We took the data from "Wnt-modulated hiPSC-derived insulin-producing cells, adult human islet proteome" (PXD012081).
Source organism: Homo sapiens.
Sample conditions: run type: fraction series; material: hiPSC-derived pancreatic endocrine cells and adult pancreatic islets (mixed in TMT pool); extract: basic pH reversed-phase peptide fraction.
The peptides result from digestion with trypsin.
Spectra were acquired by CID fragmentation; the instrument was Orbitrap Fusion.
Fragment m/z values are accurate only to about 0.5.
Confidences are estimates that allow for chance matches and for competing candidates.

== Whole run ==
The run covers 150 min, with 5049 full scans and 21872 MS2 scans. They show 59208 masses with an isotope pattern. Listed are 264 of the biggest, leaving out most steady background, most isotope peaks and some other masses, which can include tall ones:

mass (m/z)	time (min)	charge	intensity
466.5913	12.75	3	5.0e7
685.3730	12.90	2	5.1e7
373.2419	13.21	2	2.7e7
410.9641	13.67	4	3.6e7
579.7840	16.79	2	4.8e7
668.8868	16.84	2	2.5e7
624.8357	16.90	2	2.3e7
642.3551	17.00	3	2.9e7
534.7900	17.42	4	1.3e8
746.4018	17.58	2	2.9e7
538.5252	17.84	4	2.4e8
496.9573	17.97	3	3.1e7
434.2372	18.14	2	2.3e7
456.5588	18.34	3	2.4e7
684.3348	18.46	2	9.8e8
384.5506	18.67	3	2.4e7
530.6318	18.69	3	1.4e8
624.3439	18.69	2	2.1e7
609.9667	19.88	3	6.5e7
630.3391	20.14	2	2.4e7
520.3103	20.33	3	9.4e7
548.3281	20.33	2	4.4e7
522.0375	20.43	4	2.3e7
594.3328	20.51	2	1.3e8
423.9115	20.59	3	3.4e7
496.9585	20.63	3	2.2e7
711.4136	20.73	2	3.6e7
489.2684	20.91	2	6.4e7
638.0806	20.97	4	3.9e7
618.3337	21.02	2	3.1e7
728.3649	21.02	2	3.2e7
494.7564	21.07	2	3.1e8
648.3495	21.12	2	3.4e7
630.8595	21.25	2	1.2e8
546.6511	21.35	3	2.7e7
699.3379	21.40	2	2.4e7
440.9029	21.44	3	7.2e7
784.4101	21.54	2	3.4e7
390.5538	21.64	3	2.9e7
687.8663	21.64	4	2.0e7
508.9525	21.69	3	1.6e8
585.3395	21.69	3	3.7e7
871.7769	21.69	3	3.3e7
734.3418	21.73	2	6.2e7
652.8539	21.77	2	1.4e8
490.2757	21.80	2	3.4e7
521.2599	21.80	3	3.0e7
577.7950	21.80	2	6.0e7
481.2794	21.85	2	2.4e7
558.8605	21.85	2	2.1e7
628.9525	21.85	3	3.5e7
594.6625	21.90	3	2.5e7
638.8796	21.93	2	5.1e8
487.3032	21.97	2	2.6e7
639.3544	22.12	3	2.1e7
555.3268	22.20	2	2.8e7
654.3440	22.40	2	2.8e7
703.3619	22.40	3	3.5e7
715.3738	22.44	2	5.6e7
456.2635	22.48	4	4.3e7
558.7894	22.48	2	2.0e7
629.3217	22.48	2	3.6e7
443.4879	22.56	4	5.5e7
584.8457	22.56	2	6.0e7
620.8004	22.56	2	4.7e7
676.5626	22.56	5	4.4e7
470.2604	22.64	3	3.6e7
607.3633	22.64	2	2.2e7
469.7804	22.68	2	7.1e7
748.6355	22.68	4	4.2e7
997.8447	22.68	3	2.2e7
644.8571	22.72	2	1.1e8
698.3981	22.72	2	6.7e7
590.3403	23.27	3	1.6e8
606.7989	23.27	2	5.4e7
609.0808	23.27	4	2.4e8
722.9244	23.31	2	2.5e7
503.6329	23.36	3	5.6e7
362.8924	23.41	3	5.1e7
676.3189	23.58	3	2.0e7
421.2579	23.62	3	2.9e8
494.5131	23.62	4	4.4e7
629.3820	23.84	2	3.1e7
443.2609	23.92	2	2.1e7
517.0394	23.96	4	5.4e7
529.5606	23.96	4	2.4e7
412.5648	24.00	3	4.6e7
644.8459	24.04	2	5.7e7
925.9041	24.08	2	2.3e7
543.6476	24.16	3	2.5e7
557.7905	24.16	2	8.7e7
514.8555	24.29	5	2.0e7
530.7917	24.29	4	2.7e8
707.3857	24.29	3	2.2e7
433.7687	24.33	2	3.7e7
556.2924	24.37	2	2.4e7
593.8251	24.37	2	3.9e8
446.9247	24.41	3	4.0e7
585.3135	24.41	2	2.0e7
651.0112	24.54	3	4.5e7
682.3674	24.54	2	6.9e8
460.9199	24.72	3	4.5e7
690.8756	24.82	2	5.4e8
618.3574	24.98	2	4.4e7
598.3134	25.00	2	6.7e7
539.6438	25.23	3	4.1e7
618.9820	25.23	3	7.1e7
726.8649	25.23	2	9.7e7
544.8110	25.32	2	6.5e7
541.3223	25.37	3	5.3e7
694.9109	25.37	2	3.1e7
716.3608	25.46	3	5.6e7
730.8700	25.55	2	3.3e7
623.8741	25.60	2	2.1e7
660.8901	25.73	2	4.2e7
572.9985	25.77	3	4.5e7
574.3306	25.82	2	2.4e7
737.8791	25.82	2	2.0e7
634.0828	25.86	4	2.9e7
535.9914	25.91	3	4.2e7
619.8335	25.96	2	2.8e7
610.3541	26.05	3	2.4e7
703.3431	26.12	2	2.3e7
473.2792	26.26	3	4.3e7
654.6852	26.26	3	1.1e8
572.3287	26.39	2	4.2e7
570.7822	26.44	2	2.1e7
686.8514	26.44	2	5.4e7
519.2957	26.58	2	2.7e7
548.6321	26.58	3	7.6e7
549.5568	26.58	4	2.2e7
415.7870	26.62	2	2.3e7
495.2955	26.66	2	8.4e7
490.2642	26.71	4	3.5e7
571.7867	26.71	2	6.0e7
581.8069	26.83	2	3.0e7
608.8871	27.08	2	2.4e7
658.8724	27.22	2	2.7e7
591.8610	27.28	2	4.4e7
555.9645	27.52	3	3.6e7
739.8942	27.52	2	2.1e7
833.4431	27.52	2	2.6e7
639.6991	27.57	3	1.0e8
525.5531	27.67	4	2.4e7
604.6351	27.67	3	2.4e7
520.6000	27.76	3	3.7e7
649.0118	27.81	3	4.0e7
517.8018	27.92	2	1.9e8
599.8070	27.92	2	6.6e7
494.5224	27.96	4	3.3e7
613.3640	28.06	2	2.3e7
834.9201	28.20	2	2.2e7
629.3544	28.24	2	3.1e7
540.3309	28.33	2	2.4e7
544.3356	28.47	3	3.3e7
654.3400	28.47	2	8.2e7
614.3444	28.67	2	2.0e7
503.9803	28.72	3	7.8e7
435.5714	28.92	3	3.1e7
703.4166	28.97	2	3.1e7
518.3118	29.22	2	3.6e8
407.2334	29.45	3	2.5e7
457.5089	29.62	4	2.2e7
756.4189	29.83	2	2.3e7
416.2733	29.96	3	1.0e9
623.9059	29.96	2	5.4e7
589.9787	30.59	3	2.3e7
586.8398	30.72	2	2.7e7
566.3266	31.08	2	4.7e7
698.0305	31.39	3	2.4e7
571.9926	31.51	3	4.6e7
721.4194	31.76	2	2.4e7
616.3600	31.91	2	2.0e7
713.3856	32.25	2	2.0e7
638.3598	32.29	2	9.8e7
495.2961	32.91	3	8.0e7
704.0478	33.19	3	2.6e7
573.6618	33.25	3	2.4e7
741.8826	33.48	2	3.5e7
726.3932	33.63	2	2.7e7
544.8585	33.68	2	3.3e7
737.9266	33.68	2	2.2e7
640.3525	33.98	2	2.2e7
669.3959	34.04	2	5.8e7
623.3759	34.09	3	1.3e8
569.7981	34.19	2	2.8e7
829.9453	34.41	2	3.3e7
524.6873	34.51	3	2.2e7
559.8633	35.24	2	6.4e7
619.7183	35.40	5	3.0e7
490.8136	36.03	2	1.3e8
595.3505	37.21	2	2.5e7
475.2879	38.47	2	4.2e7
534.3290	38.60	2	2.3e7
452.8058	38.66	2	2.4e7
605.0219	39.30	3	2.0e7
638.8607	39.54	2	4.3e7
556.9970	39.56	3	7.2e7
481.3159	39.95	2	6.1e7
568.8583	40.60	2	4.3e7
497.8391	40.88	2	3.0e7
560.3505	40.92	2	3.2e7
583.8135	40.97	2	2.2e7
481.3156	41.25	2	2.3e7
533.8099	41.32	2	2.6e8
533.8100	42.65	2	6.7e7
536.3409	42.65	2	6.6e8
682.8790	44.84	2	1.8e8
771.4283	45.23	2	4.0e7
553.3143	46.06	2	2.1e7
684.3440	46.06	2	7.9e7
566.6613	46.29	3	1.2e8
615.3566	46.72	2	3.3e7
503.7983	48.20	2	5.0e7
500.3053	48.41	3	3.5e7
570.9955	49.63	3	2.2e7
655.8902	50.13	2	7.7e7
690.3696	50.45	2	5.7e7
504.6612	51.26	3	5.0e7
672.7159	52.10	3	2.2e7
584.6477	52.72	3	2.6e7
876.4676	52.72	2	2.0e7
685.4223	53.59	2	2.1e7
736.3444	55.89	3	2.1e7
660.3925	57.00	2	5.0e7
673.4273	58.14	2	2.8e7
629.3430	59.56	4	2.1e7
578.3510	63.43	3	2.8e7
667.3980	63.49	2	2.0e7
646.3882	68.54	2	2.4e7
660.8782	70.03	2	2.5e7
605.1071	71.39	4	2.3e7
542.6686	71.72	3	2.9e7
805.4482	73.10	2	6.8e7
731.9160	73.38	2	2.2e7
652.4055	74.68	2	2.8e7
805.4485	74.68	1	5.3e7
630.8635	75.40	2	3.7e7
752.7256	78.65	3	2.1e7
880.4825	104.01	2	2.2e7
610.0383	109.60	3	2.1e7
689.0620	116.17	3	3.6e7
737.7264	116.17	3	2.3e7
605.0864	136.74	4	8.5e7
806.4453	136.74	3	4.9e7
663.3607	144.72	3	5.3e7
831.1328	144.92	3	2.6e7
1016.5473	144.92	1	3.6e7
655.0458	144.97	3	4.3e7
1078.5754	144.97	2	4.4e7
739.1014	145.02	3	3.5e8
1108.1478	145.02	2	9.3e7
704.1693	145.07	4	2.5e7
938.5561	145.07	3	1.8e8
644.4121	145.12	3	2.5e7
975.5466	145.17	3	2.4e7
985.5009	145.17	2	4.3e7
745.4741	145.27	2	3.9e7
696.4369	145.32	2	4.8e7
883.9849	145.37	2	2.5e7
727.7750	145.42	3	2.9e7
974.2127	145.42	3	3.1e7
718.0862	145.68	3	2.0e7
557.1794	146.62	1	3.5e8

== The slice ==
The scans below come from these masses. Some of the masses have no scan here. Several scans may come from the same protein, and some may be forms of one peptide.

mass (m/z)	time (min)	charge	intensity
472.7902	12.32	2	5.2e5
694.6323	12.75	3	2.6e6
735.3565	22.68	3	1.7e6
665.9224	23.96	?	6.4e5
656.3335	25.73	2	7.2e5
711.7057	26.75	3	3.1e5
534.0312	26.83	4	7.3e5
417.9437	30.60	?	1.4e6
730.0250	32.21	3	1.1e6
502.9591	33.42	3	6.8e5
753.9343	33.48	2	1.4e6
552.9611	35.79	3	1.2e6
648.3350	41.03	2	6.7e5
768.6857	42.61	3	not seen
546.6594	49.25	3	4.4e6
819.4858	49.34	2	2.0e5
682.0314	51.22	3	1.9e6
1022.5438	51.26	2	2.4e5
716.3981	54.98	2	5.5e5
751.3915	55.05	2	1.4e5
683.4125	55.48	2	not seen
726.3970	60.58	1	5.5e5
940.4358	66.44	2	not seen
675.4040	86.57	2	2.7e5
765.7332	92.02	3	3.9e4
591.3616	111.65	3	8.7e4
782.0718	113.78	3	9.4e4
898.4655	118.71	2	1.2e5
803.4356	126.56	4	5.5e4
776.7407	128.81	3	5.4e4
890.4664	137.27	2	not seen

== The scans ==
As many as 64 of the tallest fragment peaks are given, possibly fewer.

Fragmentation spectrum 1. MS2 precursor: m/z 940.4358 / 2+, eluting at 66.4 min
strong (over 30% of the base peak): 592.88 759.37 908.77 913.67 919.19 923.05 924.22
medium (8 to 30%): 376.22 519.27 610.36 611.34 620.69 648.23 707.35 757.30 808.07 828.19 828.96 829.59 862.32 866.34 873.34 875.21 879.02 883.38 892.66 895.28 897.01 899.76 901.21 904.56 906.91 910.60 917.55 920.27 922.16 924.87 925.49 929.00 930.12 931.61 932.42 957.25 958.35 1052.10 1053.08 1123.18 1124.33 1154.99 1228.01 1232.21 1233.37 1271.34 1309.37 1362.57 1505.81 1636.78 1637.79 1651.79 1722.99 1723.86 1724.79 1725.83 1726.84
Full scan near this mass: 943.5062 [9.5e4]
Peptide call: [TMT6plex]-C[Carbamidomethyl]EEC[Carbamidomethyl]DEAFSFK[TMT6plex] [0.99]
Labelled peaks: 923.05 = b5+, 924.22 = b5+ iso1, 610.36 = y3+, 757.30 = y4+, 957.25 = y6+, 376.22 = y1+, 1052.10 = b6+, 1123.18 = b7+, 648.23 = b3+, 1232.21 = y8+, 828.19 = y5+, 611.34 = y3+ iso1, 808.07 = b4+, 519.27 = b2+

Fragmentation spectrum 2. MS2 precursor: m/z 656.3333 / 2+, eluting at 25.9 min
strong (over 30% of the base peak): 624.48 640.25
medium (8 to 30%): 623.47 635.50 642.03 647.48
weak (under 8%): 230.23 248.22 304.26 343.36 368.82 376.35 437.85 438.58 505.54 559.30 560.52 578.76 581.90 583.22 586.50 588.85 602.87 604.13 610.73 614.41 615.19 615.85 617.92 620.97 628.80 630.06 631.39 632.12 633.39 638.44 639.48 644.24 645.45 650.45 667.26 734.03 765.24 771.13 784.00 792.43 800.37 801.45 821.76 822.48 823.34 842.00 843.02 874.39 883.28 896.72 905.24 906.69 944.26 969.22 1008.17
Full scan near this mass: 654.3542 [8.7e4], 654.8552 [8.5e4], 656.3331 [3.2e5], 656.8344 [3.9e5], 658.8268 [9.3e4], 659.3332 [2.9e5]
Peptide call: [TMT6plex]-IFQM[Oxidation]NEER [0.90]
Labelled peaks: 647.48 = precursor-H2O++, 304.26 = y2+, 822.48 = y6+, 823.34 = y6+ iso1

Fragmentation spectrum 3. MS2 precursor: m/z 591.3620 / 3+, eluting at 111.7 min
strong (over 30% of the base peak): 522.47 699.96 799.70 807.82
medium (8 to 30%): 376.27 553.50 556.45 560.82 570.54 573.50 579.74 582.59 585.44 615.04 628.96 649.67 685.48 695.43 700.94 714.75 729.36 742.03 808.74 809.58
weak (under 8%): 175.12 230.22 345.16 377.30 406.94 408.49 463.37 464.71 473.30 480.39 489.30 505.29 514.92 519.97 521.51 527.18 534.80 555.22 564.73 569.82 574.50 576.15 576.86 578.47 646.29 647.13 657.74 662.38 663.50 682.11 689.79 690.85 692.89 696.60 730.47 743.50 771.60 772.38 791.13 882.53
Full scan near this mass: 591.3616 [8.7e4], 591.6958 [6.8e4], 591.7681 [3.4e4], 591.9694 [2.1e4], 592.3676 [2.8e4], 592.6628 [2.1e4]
Peptide call: [TMT6plex]-DLK[TMT6plex]LDNVLLDR [0.99]
Labelled peaks: 799.70 = b10++, 522.47 = b5++, 628.96 = b7++, 685.48 = b8++, 579.74 = b6++, 714.75 = y10++, 729.36 = y6+, 570.54 = b6-H2O++, 742.03 = b9++, 585.44 = precursor-H2O+++, 730.47 = y6+ iso1, 345.16 = b1+, 175.12 = y1+

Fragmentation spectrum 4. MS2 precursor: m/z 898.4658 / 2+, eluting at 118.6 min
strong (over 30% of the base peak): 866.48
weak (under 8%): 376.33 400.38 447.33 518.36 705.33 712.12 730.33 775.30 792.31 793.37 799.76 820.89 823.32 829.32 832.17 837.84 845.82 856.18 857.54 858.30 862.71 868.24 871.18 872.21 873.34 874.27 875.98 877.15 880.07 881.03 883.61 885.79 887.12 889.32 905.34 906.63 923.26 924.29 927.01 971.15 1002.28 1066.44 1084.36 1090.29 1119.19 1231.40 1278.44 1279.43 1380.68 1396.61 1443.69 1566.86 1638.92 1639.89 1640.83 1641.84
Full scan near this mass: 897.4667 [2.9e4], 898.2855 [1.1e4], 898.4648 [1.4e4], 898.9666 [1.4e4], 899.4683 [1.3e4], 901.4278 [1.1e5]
Peptide call: [TMT6plex]-GLASGDVAAIFM[Oxidation]ENR [0.90]
Labelled peaks: 889.32 = precursor-H2O++, 730.33 = b6+, 1084.36 = b10+

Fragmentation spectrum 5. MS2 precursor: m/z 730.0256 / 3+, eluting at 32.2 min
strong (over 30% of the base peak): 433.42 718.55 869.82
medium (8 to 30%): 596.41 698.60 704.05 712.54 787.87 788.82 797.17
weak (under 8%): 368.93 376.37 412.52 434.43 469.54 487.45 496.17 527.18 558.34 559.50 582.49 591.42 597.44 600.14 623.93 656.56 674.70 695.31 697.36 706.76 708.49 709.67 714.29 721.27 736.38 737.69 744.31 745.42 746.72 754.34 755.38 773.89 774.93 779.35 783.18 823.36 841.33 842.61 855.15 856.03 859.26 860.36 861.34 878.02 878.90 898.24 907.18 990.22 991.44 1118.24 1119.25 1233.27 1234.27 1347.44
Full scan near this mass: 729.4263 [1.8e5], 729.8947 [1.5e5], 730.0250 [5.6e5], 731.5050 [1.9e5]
Peptide call: [TMT6plex]-TGVAGEDMQDNSGTYGK[TMT6plex] [0.99]
Labelled peaks: 869.82 = b15-H2O++, 433.42 = y2+, 797.17 = b14++, 596.41 = y3+, 754.34 = y5+, 697.36 = y4+, 434.43 = y2+ iso1, 597.44 = y3+ iso1, 859.26 = b7+, 736.38 = y5-H2O+, 744.31 = b6+, 376.37 = y1+, 558.34 = b4+, 755.38 = y5+ iso1, 823.36 = y6-H2O+, 745.42 = b6+ iso1, 559.50 = b4+ iso1

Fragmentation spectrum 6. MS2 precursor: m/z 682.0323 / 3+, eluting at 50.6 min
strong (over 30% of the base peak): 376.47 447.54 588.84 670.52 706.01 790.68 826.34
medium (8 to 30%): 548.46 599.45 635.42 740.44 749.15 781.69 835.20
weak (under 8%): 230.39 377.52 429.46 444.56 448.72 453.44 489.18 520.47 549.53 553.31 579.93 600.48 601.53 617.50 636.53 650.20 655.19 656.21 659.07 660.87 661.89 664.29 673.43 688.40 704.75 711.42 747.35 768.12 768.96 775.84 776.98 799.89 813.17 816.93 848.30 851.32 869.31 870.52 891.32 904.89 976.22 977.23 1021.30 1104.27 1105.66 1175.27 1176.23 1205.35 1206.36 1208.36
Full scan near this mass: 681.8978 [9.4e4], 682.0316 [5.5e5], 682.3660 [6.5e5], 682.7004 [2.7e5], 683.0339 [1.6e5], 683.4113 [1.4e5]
Peptide call: [TMT6plex]-M[Oxidation]VGDVTGAQAYASTAK[TMT6plex] [0.99]
Labelled peaks: 790.68 = b14-H2O++, 376.47 = y1+, 447.54 = y2+, 749.15 = b13++, 835.20 = b15++, 635.42 = y4+, 548.46 = y3+, 489.18 = b8++, 377.52 = y1+ iso1, 448.72 = y2+ iso1, 747.35 = b5+, 636.53 = y4+ iso1, 869.31 = y6+, 549.53 = y3+ iso1

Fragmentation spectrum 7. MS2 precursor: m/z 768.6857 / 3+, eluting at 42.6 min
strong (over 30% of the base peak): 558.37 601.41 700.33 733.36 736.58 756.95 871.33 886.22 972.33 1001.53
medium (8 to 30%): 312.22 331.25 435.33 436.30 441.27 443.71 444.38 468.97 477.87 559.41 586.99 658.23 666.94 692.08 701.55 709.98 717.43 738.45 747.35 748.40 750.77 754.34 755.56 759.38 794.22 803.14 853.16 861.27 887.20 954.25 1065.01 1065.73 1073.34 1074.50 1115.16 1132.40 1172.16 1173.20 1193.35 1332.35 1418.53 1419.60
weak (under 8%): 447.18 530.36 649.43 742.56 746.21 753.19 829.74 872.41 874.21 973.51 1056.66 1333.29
Peptide call: [TMT6plex]-TINPDTTC[Carbamidomethyl]GNDWVC[Carbamidomethyl]EHR [0.99]
Labelled peaks: 558.37 = b3+ or y8++, 601.41 = y4+, 700.33 = y5+, 886.22 = y6+, 871.33 = b6+, 972.33 = b7+, 1001.53 = y7+, 1418.53 = b11+, 666.94 = y10++, 717.43 = y11++, 443.71 = y6++, 709.98 = b11++, 444.38 = b2+, 803.14 = b12++, 312.22 = y2+, 1419.60 = b11+ iso1, 586.99 = y9++, 1065.73 = b16++, 1332.35 = y10+, 1132.40 = b8+, 887.20 = y6+ iso1, 441.27 = y3+, 331.25 = b1+, 973.51 = b7+ iso1, 742.56 = a5+, 1333.29 = y10+ iso1, 872.41 = b6+ iso1, 530.36 = a3+, 1056.66 = b16-H2O++, 874.21 = y14++

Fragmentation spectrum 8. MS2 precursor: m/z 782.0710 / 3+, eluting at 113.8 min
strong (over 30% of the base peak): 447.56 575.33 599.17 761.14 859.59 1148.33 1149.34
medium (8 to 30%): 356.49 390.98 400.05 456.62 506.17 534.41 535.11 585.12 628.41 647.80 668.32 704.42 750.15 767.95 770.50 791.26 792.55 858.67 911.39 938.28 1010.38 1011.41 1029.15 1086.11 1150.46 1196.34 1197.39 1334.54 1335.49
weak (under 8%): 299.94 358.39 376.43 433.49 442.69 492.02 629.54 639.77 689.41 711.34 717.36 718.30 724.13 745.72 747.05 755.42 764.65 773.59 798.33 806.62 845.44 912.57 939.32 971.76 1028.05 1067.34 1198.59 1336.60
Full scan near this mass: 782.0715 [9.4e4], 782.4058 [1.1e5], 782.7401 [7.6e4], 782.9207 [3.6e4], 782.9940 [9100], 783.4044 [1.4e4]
Peptide call: [TMT6plex]-HC[Carbamidomethyl]ALSLVGEPIM[Oxidation]YPEINR [0.99]
Labelled peaks: 599.17 = b9++, 1148.33 = y9+, 1149.34 = y9+ iso1, 506.17 = b7++, 1196.34 = b9+, 1197.39 = b9+ iso1, 668.32 = y11++, 456.62 = b6++, 1010.38 = b7+, 791.26 = y6+, 938.28 = y7+, 1335.49 = y11+ iso1, 1334.54 = y11+, 534.41 = b8++, 911.39 = b6+, 400.05 = b5++, 647.80 = b10++, 1011.41 = b7+ iso1, 858.67 = b13++, 939.32 = y7+ iso1, 717.36 = y12++, 711.34 = b4+, 912.57 = b6+ iso1, 798.33 = b5+, 1067.34 = b8+, 971.76 = b15++

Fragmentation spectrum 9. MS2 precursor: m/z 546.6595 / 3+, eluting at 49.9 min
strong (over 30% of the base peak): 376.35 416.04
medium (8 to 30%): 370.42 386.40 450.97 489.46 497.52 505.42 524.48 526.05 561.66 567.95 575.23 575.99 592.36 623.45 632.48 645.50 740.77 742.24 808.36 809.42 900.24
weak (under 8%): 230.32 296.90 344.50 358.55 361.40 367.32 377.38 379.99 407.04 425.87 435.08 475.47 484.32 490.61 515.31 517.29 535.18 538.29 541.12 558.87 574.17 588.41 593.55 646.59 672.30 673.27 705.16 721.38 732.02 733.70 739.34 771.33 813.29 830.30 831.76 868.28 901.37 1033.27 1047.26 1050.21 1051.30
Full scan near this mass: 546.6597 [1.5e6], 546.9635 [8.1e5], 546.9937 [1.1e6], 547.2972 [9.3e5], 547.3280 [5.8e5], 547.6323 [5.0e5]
Peptide call: [TMT6plex]-RLSEDYGVLK[TMT6plex] [0.99]
Labelled peaks: 416.04 = b5++, 376.35 = y1+, 489.46 = y2+, 526.05 = b7++, 575.23 = b8++, 386.40 = b1+, 497.52 = b6++, 645.50 = y4+, 490.61 = y2+ iso1, 377.38 = y1+ iso1, 646.59 = y4+ iso1, 588.41 = y3+

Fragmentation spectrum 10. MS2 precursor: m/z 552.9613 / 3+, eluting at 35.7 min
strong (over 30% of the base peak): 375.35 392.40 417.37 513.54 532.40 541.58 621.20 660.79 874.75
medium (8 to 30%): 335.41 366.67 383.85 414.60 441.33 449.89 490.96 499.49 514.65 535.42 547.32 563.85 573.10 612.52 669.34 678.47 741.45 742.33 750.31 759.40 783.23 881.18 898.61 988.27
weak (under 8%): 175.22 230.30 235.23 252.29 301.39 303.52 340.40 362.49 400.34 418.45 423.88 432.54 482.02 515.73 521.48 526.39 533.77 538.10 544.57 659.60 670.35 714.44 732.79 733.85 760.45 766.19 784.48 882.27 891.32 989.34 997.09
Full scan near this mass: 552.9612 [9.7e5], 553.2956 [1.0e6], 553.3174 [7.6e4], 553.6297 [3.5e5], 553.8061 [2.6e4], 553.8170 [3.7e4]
Peptide call: [TMT6plex]-ALVFVDNHDNQR [0.99]
Labelled peaks: 660.79 = b4+, 532.40 = y4+, 874.75 = b6+, 513.54 = b3+, 392.40 = y6++, 417.37 = y3+, 621.20 = b9++, 669.34 = y5+, 335.41 = y5++, 898.61 = y7+, 547.32 = precursor-H2O+++, 449.89 = y7++, 759.40 = b5+, 499.49 = y8++, 414.60 = b2+, 573.10 = y9++, 514.65 = b3+ iso1, 670.35 = y5+ iso1, 760.45 = b5+ iso1, 418.45 = y3+ iso1, 175.22 = y1+, 301.39 = b1+, 400.34 = y3-NH3+

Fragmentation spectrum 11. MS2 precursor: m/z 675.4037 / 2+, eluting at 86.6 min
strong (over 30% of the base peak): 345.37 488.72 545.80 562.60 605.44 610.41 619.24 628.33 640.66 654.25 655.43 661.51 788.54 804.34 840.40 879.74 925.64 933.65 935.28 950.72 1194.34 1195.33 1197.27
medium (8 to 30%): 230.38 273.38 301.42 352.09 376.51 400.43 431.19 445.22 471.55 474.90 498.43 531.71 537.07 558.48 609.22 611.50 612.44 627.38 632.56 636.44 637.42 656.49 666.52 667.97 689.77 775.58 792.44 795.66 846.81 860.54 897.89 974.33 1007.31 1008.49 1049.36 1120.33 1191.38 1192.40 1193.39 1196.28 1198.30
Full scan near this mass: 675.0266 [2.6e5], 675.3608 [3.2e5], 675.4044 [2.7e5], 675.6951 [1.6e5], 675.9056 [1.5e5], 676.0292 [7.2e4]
Peptide call: [TMT6plex]-AVASMVWK[TMT6plex] [0.99]
Labelled peaks: 788.54 = b6+, 562.60 = y2+, 950.72 = y6+, 661.51 = y3+, 879.74 = y5+, 689.77 = b5+, 376.51 = y1+, 400.43 = b2+, 301.42 = b1+, 471.55 = b3+, 558.48 = b4+, 775.58 = y4-NH3+, 792.44 = y4+, 666.52 = precursor-H2O++, 273.38 = a1+

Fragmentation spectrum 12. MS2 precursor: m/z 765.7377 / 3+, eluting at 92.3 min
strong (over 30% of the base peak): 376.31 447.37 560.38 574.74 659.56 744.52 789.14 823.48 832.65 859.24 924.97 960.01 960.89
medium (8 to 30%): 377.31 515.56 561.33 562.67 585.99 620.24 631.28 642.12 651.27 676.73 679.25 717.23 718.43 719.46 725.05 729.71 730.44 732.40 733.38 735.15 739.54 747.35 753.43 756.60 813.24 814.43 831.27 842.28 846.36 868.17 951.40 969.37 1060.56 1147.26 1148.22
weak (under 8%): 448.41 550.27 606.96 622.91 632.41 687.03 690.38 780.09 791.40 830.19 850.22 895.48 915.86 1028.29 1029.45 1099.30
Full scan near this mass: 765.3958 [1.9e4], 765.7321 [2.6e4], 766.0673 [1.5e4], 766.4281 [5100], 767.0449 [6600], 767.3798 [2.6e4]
Peptide call: [TMT6plex]-NPDGSLSQAAMM[Oxidation]QSALAK[TMT6plex] at M+1 [0.75] or [TMT6plex]-NPDGSLSQAAM[Oxidation]MQSALAK[TMT6plex] at M+1 [0.25]
The site of the modification is ambiguous.
Labelled peaks (top candidate): 960.01 = b17++, 832.65 = b14++, 376.31 = y1+, 447.37 = y2+, 823.48 = b14-H2O++, 789.14 = b13++, 560.38 = y3+, 718.43 = y5+, 631.28 = y4+, 868.17 = b15++, 651.27 = b11++, 725.05 = b12++, 732.40 = y12-H2O++, 585.99 = b10++, 561.33 = y3+ iso1, 377.31 = y1+ iso1, 719.46 = y5+ iso1, 550.27 = b9++, 448.41 = y2+ iso1, 632.41 = y4+ iso1, 780.09 = b13-H2O++

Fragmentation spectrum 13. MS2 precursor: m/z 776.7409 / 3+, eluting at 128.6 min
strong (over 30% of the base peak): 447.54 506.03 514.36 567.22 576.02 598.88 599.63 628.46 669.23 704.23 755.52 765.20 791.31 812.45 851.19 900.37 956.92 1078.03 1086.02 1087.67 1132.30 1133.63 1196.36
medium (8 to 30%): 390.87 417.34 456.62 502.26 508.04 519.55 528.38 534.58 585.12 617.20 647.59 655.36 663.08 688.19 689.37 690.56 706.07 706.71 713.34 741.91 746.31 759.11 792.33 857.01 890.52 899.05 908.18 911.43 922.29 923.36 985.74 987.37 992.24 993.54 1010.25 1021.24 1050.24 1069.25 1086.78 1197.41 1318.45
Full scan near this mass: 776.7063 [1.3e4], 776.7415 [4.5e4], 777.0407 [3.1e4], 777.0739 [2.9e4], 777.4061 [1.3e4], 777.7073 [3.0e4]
Compared with scan 8, this peptide measures about 15.99 Da lighter. The peaks in common include scan 8's b6+, b7+, b7++, b9+, b9++, b10++ and y6+. Shifted by that mass: that scan's y7+ to 922.29, y9+ to 1132.30, y11+ to 1318.45.
Peptide call: [TMT6plex]-HC[Carbamidomethyl]ALSLVGEPIMYPEINR [0.99]
Labelled peaks: 628.46 = y5+, 567.22 = y9++, 704.23 = b11++, 598.88 = b9++, 1078.03 = b17++, 851.19 = b13++, 1132.30 = y9+, 506.03 = b7++, 791.31 = y6+, 1196.36 = b9+, 922.29 = y7+, 857.01 = y15-H2O++, 647.59 = b10++, 1197.41 = b9+ iso1, 923.36 = y7+ iso1, 792.33 = y6+ iso1, 911.43 = b6+, 890.52 = b14-H2O++, 1010.25 = b7+, 1318.45 = y11+

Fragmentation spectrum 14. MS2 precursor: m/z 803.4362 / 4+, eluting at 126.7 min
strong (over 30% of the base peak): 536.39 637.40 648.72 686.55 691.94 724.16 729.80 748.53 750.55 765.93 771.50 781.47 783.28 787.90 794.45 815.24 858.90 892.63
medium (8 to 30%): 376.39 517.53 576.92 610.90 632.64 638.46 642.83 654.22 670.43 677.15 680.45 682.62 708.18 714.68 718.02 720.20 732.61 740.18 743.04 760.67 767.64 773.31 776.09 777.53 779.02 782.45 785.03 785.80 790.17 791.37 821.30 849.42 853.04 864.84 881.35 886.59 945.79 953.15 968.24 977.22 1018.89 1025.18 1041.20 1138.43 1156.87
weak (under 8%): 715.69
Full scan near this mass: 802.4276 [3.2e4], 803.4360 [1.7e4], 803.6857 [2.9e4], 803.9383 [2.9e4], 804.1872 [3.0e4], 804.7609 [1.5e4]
Peptide call: [TMT6plex]-TK[TMT6plex]TEDMVSQLHTNLLGSM[Oxidation]LTC[Carbamidomethyl]K[TMT6plex] [0.55] or [TMT6plex]-TK[TMT6plex]TEDM[Oxidation]VSQLHTNLLGSMLTC[Carbamidomethyl]K[TMT6plex] [0.45]
The site of the modification is ambiguous.
Labelled peaks (top candidate): 686.55 = b14+++, 637.40 = y3+, 750.55 = y4+, 724.16 = b15+++, 892.63 = b20+++, 536.39 = y2+, 517.53 = b5++, 740.18 = b9++, 376.39 = y1+, 670.43 = b2-H2O+, 638.46 = y3+ iso1, 632.64 = b7++

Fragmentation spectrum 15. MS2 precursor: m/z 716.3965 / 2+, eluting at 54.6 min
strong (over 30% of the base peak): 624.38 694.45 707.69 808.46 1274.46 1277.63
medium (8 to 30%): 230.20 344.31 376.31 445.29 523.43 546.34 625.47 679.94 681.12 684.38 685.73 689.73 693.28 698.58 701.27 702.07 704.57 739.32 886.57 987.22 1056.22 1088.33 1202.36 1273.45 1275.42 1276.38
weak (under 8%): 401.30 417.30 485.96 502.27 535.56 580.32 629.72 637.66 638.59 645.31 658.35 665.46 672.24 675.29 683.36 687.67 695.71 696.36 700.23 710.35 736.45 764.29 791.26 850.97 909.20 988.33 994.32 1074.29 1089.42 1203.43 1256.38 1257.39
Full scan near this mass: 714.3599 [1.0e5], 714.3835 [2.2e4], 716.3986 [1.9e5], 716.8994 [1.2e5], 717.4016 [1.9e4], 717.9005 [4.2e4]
Peptide call: [TMT6plex]-NTTFDTFK[TMT6plex] [0.99]
Labelled peaks: 624.38 = y3+, 808.46 = b5+, 707.69 = precursor-H2O++, 886.57 = y5+, 376.31 = y1+, 625.47 = y3+ iso1, 739.32 = y4+, 523.43 = y2+, 546.34 = b3+, 693.28 = b4+, 344.31 = b1+, 445.29 = b2+, 417.30 = a2+, 791.26 = b5-NH3+, 675.29 = b4-H2O+, 665.46 = a4+

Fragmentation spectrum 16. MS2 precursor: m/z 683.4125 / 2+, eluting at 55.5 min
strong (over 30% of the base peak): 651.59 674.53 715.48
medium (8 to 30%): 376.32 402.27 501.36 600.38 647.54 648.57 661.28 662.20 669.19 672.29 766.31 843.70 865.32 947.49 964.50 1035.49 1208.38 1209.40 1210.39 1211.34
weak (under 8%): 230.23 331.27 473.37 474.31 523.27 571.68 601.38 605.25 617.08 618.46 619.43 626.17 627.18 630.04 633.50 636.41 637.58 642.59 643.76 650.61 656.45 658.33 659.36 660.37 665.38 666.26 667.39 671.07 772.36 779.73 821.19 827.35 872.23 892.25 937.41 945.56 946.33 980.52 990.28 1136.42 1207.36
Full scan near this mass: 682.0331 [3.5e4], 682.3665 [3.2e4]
Peptide call: [TMT6plex]-TAVVDGAFK[TMT6plex] [0.99]
Labelled peaks: 651.59 = y4+, 715.48 = b5+, 674.53 = precursor-H2O++, 501.36 = b3+, 865.32 = y6+, 376.32 = y1+, 843.70 = b7+, 766.31 = y5+, 402.27 = b2+, 947.49 = y7-NH3+, 600.38 = b4+, 964.50 = y7+, 1035.49 = y8+, 523.27 = y2+, 331.27 = b1+, 473.37 = a3+, 601.38 = b4+ iso1, 772.36 = b6+

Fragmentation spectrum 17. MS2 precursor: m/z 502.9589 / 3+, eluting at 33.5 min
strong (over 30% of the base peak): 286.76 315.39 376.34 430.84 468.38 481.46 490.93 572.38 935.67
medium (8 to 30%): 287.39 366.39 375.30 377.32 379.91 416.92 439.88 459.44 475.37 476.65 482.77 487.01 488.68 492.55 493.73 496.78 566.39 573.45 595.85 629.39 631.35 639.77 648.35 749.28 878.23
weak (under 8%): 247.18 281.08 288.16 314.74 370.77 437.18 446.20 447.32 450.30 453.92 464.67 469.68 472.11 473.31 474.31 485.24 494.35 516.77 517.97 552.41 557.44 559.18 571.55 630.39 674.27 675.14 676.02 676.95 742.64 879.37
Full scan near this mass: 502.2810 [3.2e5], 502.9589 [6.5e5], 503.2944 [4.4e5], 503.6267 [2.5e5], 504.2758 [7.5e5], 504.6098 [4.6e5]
Peptide call: [TMT6plex]-M[Oxidation]ISATEGPVK[TMT6plex] [0.99]
Labelled peaks: 468.38 = b7++, 286.76 = y3++, 572.38 = y3+, 315.39 = y4++, 376.34 = y1+, 459.44 = b7-H2O++, 629.39 = y4+, 475.37 = y2+, 573.45 = y3+ iso1, 379.91 = y5++, 439.88 = b6++, 366.39 = b5-H2O++, 375.30 = b5++, 749.28 = b5+, 648.35 = b4+, 377.32 = y1+ iso1, 516.77 = b8++

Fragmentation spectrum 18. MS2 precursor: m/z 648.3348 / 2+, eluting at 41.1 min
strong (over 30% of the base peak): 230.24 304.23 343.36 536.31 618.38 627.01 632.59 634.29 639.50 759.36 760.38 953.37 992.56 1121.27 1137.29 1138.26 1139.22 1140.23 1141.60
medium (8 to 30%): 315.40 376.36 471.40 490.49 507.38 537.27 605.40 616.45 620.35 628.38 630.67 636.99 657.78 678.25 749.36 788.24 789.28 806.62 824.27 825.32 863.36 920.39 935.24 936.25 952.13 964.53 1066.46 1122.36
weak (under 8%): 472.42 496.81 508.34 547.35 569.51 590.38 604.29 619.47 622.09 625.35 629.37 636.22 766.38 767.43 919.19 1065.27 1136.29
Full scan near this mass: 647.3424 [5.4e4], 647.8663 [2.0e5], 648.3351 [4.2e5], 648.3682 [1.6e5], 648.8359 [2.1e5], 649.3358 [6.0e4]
Peptide call: [TMT6plex]-IFQMNEER [0.99]
Labelled peaks: 953.37 = y7+, 992.56 = b6+, 639.50 = precursor-H2O++, 343.36 = b1+, 304.23 = y2+, 618.38 = b3+, 315.40 = a1+, 490.49 = b2+, 749.36 = b4+, 863.36 = b5+, 964.53 = a6+, 806.62 = y6+, 789.28 = y6-NH3+, 678.25 = y5+, 619.47 = b3+ iso1, 590.38 = a3+, 547.35 = y4+

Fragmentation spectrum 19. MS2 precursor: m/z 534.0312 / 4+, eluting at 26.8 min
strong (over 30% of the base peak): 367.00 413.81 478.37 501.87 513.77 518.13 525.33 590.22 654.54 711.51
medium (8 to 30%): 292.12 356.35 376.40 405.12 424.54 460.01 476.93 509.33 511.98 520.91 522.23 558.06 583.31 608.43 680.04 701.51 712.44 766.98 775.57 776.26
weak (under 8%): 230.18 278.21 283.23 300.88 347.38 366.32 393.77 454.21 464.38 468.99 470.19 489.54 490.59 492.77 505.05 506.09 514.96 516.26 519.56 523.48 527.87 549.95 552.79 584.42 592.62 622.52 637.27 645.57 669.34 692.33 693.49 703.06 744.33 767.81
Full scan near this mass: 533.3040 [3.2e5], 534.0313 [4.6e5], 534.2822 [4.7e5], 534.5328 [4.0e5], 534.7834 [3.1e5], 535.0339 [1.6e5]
Peptide call: [TMT6plex]-HSEQDELM[Oxidation]ADISK[TMT6plex]R [0.99]
Labelled peaks: 367.00 = y4++ or b1+, 590.22 = y8++, 478.37 = b6++, 711.51 = b4+, 413.81 = b5++, 654.54 = y9++, 460.01 = y6++, 356.35 = b4++, 701.51 = b10++, 583.31 = b3+, 776.26 = y11++, 292.12 = b3++, 424.54 = y5++, 766.98 = y11-H2O++, 608.43 = b8++, 454.21 = b2+, 584.42 = b3+ iso1

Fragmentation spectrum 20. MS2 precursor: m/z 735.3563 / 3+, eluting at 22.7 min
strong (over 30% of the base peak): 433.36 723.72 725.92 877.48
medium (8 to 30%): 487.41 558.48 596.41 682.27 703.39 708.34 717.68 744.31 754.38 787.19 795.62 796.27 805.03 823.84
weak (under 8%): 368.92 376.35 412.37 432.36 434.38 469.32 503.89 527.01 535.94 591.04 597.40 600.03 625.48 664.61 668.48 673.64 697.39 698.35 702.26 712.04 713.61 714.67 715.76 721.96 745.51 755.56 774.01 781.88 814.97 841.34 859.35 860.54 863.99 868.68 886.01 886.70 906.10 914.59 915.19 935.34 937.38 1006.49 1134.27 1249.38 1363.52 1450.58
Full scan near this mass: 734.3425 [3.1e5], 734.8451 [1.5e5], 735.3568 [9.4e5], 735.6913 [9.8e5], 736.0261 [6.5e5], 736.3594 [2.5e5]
Against scan 5, the neutral mass is about 15.99 Da heavier. Recurring here: that scan's b4+, b6+, y1+, y2+, y3+ and y4+. Moved by the same mass, divided by the ion's charge: scan 5's b14++ to 805.03.
Peptide call: [TMT6plex]-TGVAGEDM[Oxidation]QDNSGTYGK[TMT6plex] [0.99]
Labelled peaks: 877.48 = b15-H2O++, 433.36 = y2+, 725.92 = b12++, 596.41 = y3+, 805.03 = b14++, 754.38 = y5+ or b13++, 795.62 = y12++, 787.19 = y12-NH3++, 558.48 = b4+, 682.27 = b11++, 744.31 = b6+, 823.84 = y13++, 487.41 = b3+, 434.38 = y2+ iso1, 697.39 = y4+, 1006.49 = b8+, 376.35 = y1+, 625.48 = b10++, 1363.52 = b11+, 503.89 = b8++, 600.03 = y9++, 1450.58 = b12+, 698.35 = y4+ iso1

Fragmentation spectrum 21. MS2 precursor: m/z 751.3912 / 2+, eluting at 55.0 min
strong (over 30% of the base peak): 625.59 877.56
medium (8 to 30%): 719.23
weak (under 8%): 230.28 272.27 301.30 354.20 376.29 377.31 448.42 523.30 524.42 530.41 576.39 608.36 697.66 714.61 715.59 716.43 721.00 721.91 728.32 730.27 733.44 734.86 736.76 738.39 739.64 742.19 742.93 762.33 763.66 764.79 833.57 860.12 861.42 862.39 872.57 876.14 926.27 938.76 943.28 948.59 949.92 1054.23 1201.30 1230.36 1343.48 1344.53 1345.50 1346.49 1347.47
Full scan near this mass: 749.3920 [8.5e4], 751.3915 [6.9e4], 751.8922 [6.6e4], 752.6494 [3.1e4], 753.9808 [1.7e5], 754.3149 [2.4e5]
Peptide call: [TMT6plex]-AFQWDPQQPR [0.99]
Labelled peaks: 625.59 = y5+, 877.56 = b5+, 576.39 = b3+, 448.42 = b2+, 1230.36 = b8+, 742.19 = precursor-H2O++, 608.36 = y5-NH3+, 1054.23 = y8+

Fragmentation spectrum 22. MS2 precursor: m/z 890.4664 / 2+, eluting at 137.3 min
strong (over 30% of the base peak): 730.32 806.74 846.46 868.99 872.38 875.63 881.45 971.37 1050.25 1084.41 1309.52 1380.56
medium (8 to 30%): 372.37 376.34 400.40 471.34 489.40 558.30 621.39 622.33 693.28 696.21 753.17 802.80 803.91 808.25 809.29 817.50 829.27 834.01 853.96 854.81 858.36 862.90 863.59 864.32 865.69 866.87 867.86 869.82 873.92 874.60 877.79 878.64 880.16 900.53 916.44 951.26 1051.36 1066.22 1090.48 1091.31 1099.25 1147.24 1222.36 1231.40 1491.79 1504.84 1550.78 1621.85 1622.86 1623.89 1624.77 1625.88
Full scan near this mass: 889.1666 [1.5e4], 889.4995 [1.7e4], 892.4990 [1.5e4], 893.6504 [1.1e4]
Peptide call: [TMT6plex]-GLASGDVAAIFMENR [0.99]
Labelled peaks: 730.32 = b6+, 1050.25 = y9+, 881.45 = precursor-H2O++, 971.37 = b9+, 1084.41 = b10+, 1380.56 = y13+, 1309.52 = y12+, 1222.36 = y11+, 1491.79 = b13+, 900.53 = b8+, 1051.36 = y9+ iso1, 400.40 = b2+, 829.27 = b7+, 809.29 = y6+, 951.26 = y8+, 471.34 = b3+, 1231.40 = b11+, 696.21 = y5+, 880.16 = y7+, 558.30 = b4+, 372.37 = a2+

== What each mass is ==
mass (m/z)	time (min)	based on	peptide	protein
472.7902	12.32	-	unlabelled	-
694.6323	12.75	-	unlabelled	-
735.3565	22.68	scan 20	[TMT6plex]-TGVAGEDM[Oxidation]QDNSGTYGK[TMT6plex]	PRKCD
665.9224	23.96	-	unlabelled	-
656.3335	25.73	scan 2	[TMT6plex]-IFQM[Oxidation]NEER	MIA2
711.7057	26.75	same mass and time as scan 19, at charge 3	[TMT6plex]-HSEQDELM[Oxidation]ADISK[TMT6plex]R	MIA2
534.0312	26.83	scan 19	[TMT6plex]-HSEQDELM[Oxidation]ADISK[TMT6plex]R	MIA2
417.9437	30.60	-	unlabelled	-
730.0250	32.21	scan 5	[TMT6plex]-TGVAGEDMQDNSGTYGK[TMT6plex]	PRKCD
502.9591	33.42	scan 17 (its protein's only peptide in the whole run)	[TMT6plex]-M[Oxidation]ISATEGPVK[TMT6plex]	MEAK7 (rests on one peptide)
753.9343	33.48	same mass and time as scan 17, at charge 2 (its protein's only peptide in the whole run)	[TMT6plex]-M[Oxidation]ISATEGPVK[TMT6plex]	MEAK7 (rests on one peptide)
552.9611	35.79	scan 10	[TMT6plex]-ALVFVDNHDNQR	AMY2A (or a close relative)
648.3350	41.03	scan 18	[TMT6plex]-IFQMNEER	MIA2
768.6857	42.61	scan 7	[TMT6plex]-TINPDTTC[Carbamidomethyl]GNDWVC[Carbamidomethyl]EHR	AMY2A (or a close relative)
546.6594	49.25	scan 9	[TMT6plex]-RLSEDYGVLK[TMT6plex]	PRDX2
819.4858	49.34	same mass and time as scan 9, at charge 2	[TMT6plex]-RLSEDYGVLK[TMT6plex]	PRDX2
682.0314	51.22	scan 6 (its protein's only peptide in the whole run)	[TMT6plex]-M[Oxidation]VGDVTGAQAYASTAK[TMT6plex]	IFITM2 (or a close relative) (rests on one peptide)
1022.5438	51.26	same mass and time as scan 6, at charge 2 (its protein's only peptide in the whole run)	[TMT6plex]-M[Oxidation]VGDVTGAQAYASTAK[TMT6plex]	IFITM2 (or a close relative) (rests on one peptide)
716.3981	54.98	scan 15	[TMT6plex]-NTTFDTFK[TMT6plex]	DHX8
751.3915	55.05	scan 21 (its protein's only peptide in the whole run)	[TMT6plex]-AFQWDPQQPR	WRAP73 (rests on one peptide)
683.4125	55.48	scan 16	[TMT6plex]-TAVVDGAFK[TMT6plex]	PRDX2
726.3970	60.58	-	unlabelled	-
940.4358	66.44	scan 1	[TMT6plex]-C[Carbamidomethyl]EEC[Carbamidomethyl]DEAFSFK[TMT6plex]	ZNF845
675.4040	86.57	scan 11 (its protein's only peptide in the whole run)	[TMT6plex]-AVASMVWK[TMT6plex]	MIPEP (rests on one peptide)
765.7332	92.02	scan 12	[TMT6plex]-NPDGSLSQAAMM[Oxidation]QSALAK[TMT6plex] at M+1 (site uncertain)	DHX8
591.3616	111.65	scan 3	[TMT6plex]-DLK[TMT6plex]LDNVLLDR	PRKCD
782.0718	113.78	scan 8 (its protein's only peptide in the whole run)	[TMT6plex]-HC[Carbamidomethyl]ALSLVGEPIM[Oxidation]YPEINR	TYW1B (or a close relative) (rests on one peptide)
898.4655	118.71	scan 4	[TMT6plex]-GLASGDVAAIFM[Oxidation]ENR	SLC27A4
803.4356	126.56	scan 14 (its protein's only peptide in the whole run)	[TMT6plex]-TK[TMT6plex]TEDMVSQLHTNLLGSM[Oxidation]LTC[Carbamidomethyl]K[TMT6plex] (site uncertain)	CBR4 (rests on one peptide)
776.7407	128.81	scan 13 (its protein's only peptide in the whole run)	[TMT6plex]-HC[Carbamidomethyl]ALSLVGEPIMYPEINR	TYW1B (or a close relative) (rests on one peptide)
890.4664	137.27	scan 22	[TMT6plex]-GLASGDVAAIFMENR	SLC27A4

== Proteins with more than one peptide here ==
- Scans 2, 18 and 19: 2 peptides of Melanoma inhibitory activity protein 2 (MIA2, Q96PC5). These scans cover residues 767-780 and 804-811 of its 1412 residues.
- Scans 3, 5 and 20: 2 peptides of Protein kinase C delta type (PRKCD, Q05655). These scans cover residues 320-336 and 473-483 of its 676 residues.
- Scans 7 and 10: 2 peptides of Pancreatic alpha-amylase (AMY2A, P04746). These scans cover residues 307-318 and 386-402 of its 511 residues. Each could also come from a close relative.
- Scans 9 and 16: 2 peptides of Peroxiredoxin-2 (PRDX2, P32119). These scans cover residues 18-26 and 110-119 of its 198 residues.
- Scans 12 and 15: 2 peptides of ATP-dependent RNA helicase DHX8 (DHX8, Q14562). These scans cover residues 60-67 and 467-484 of its 1220 residues.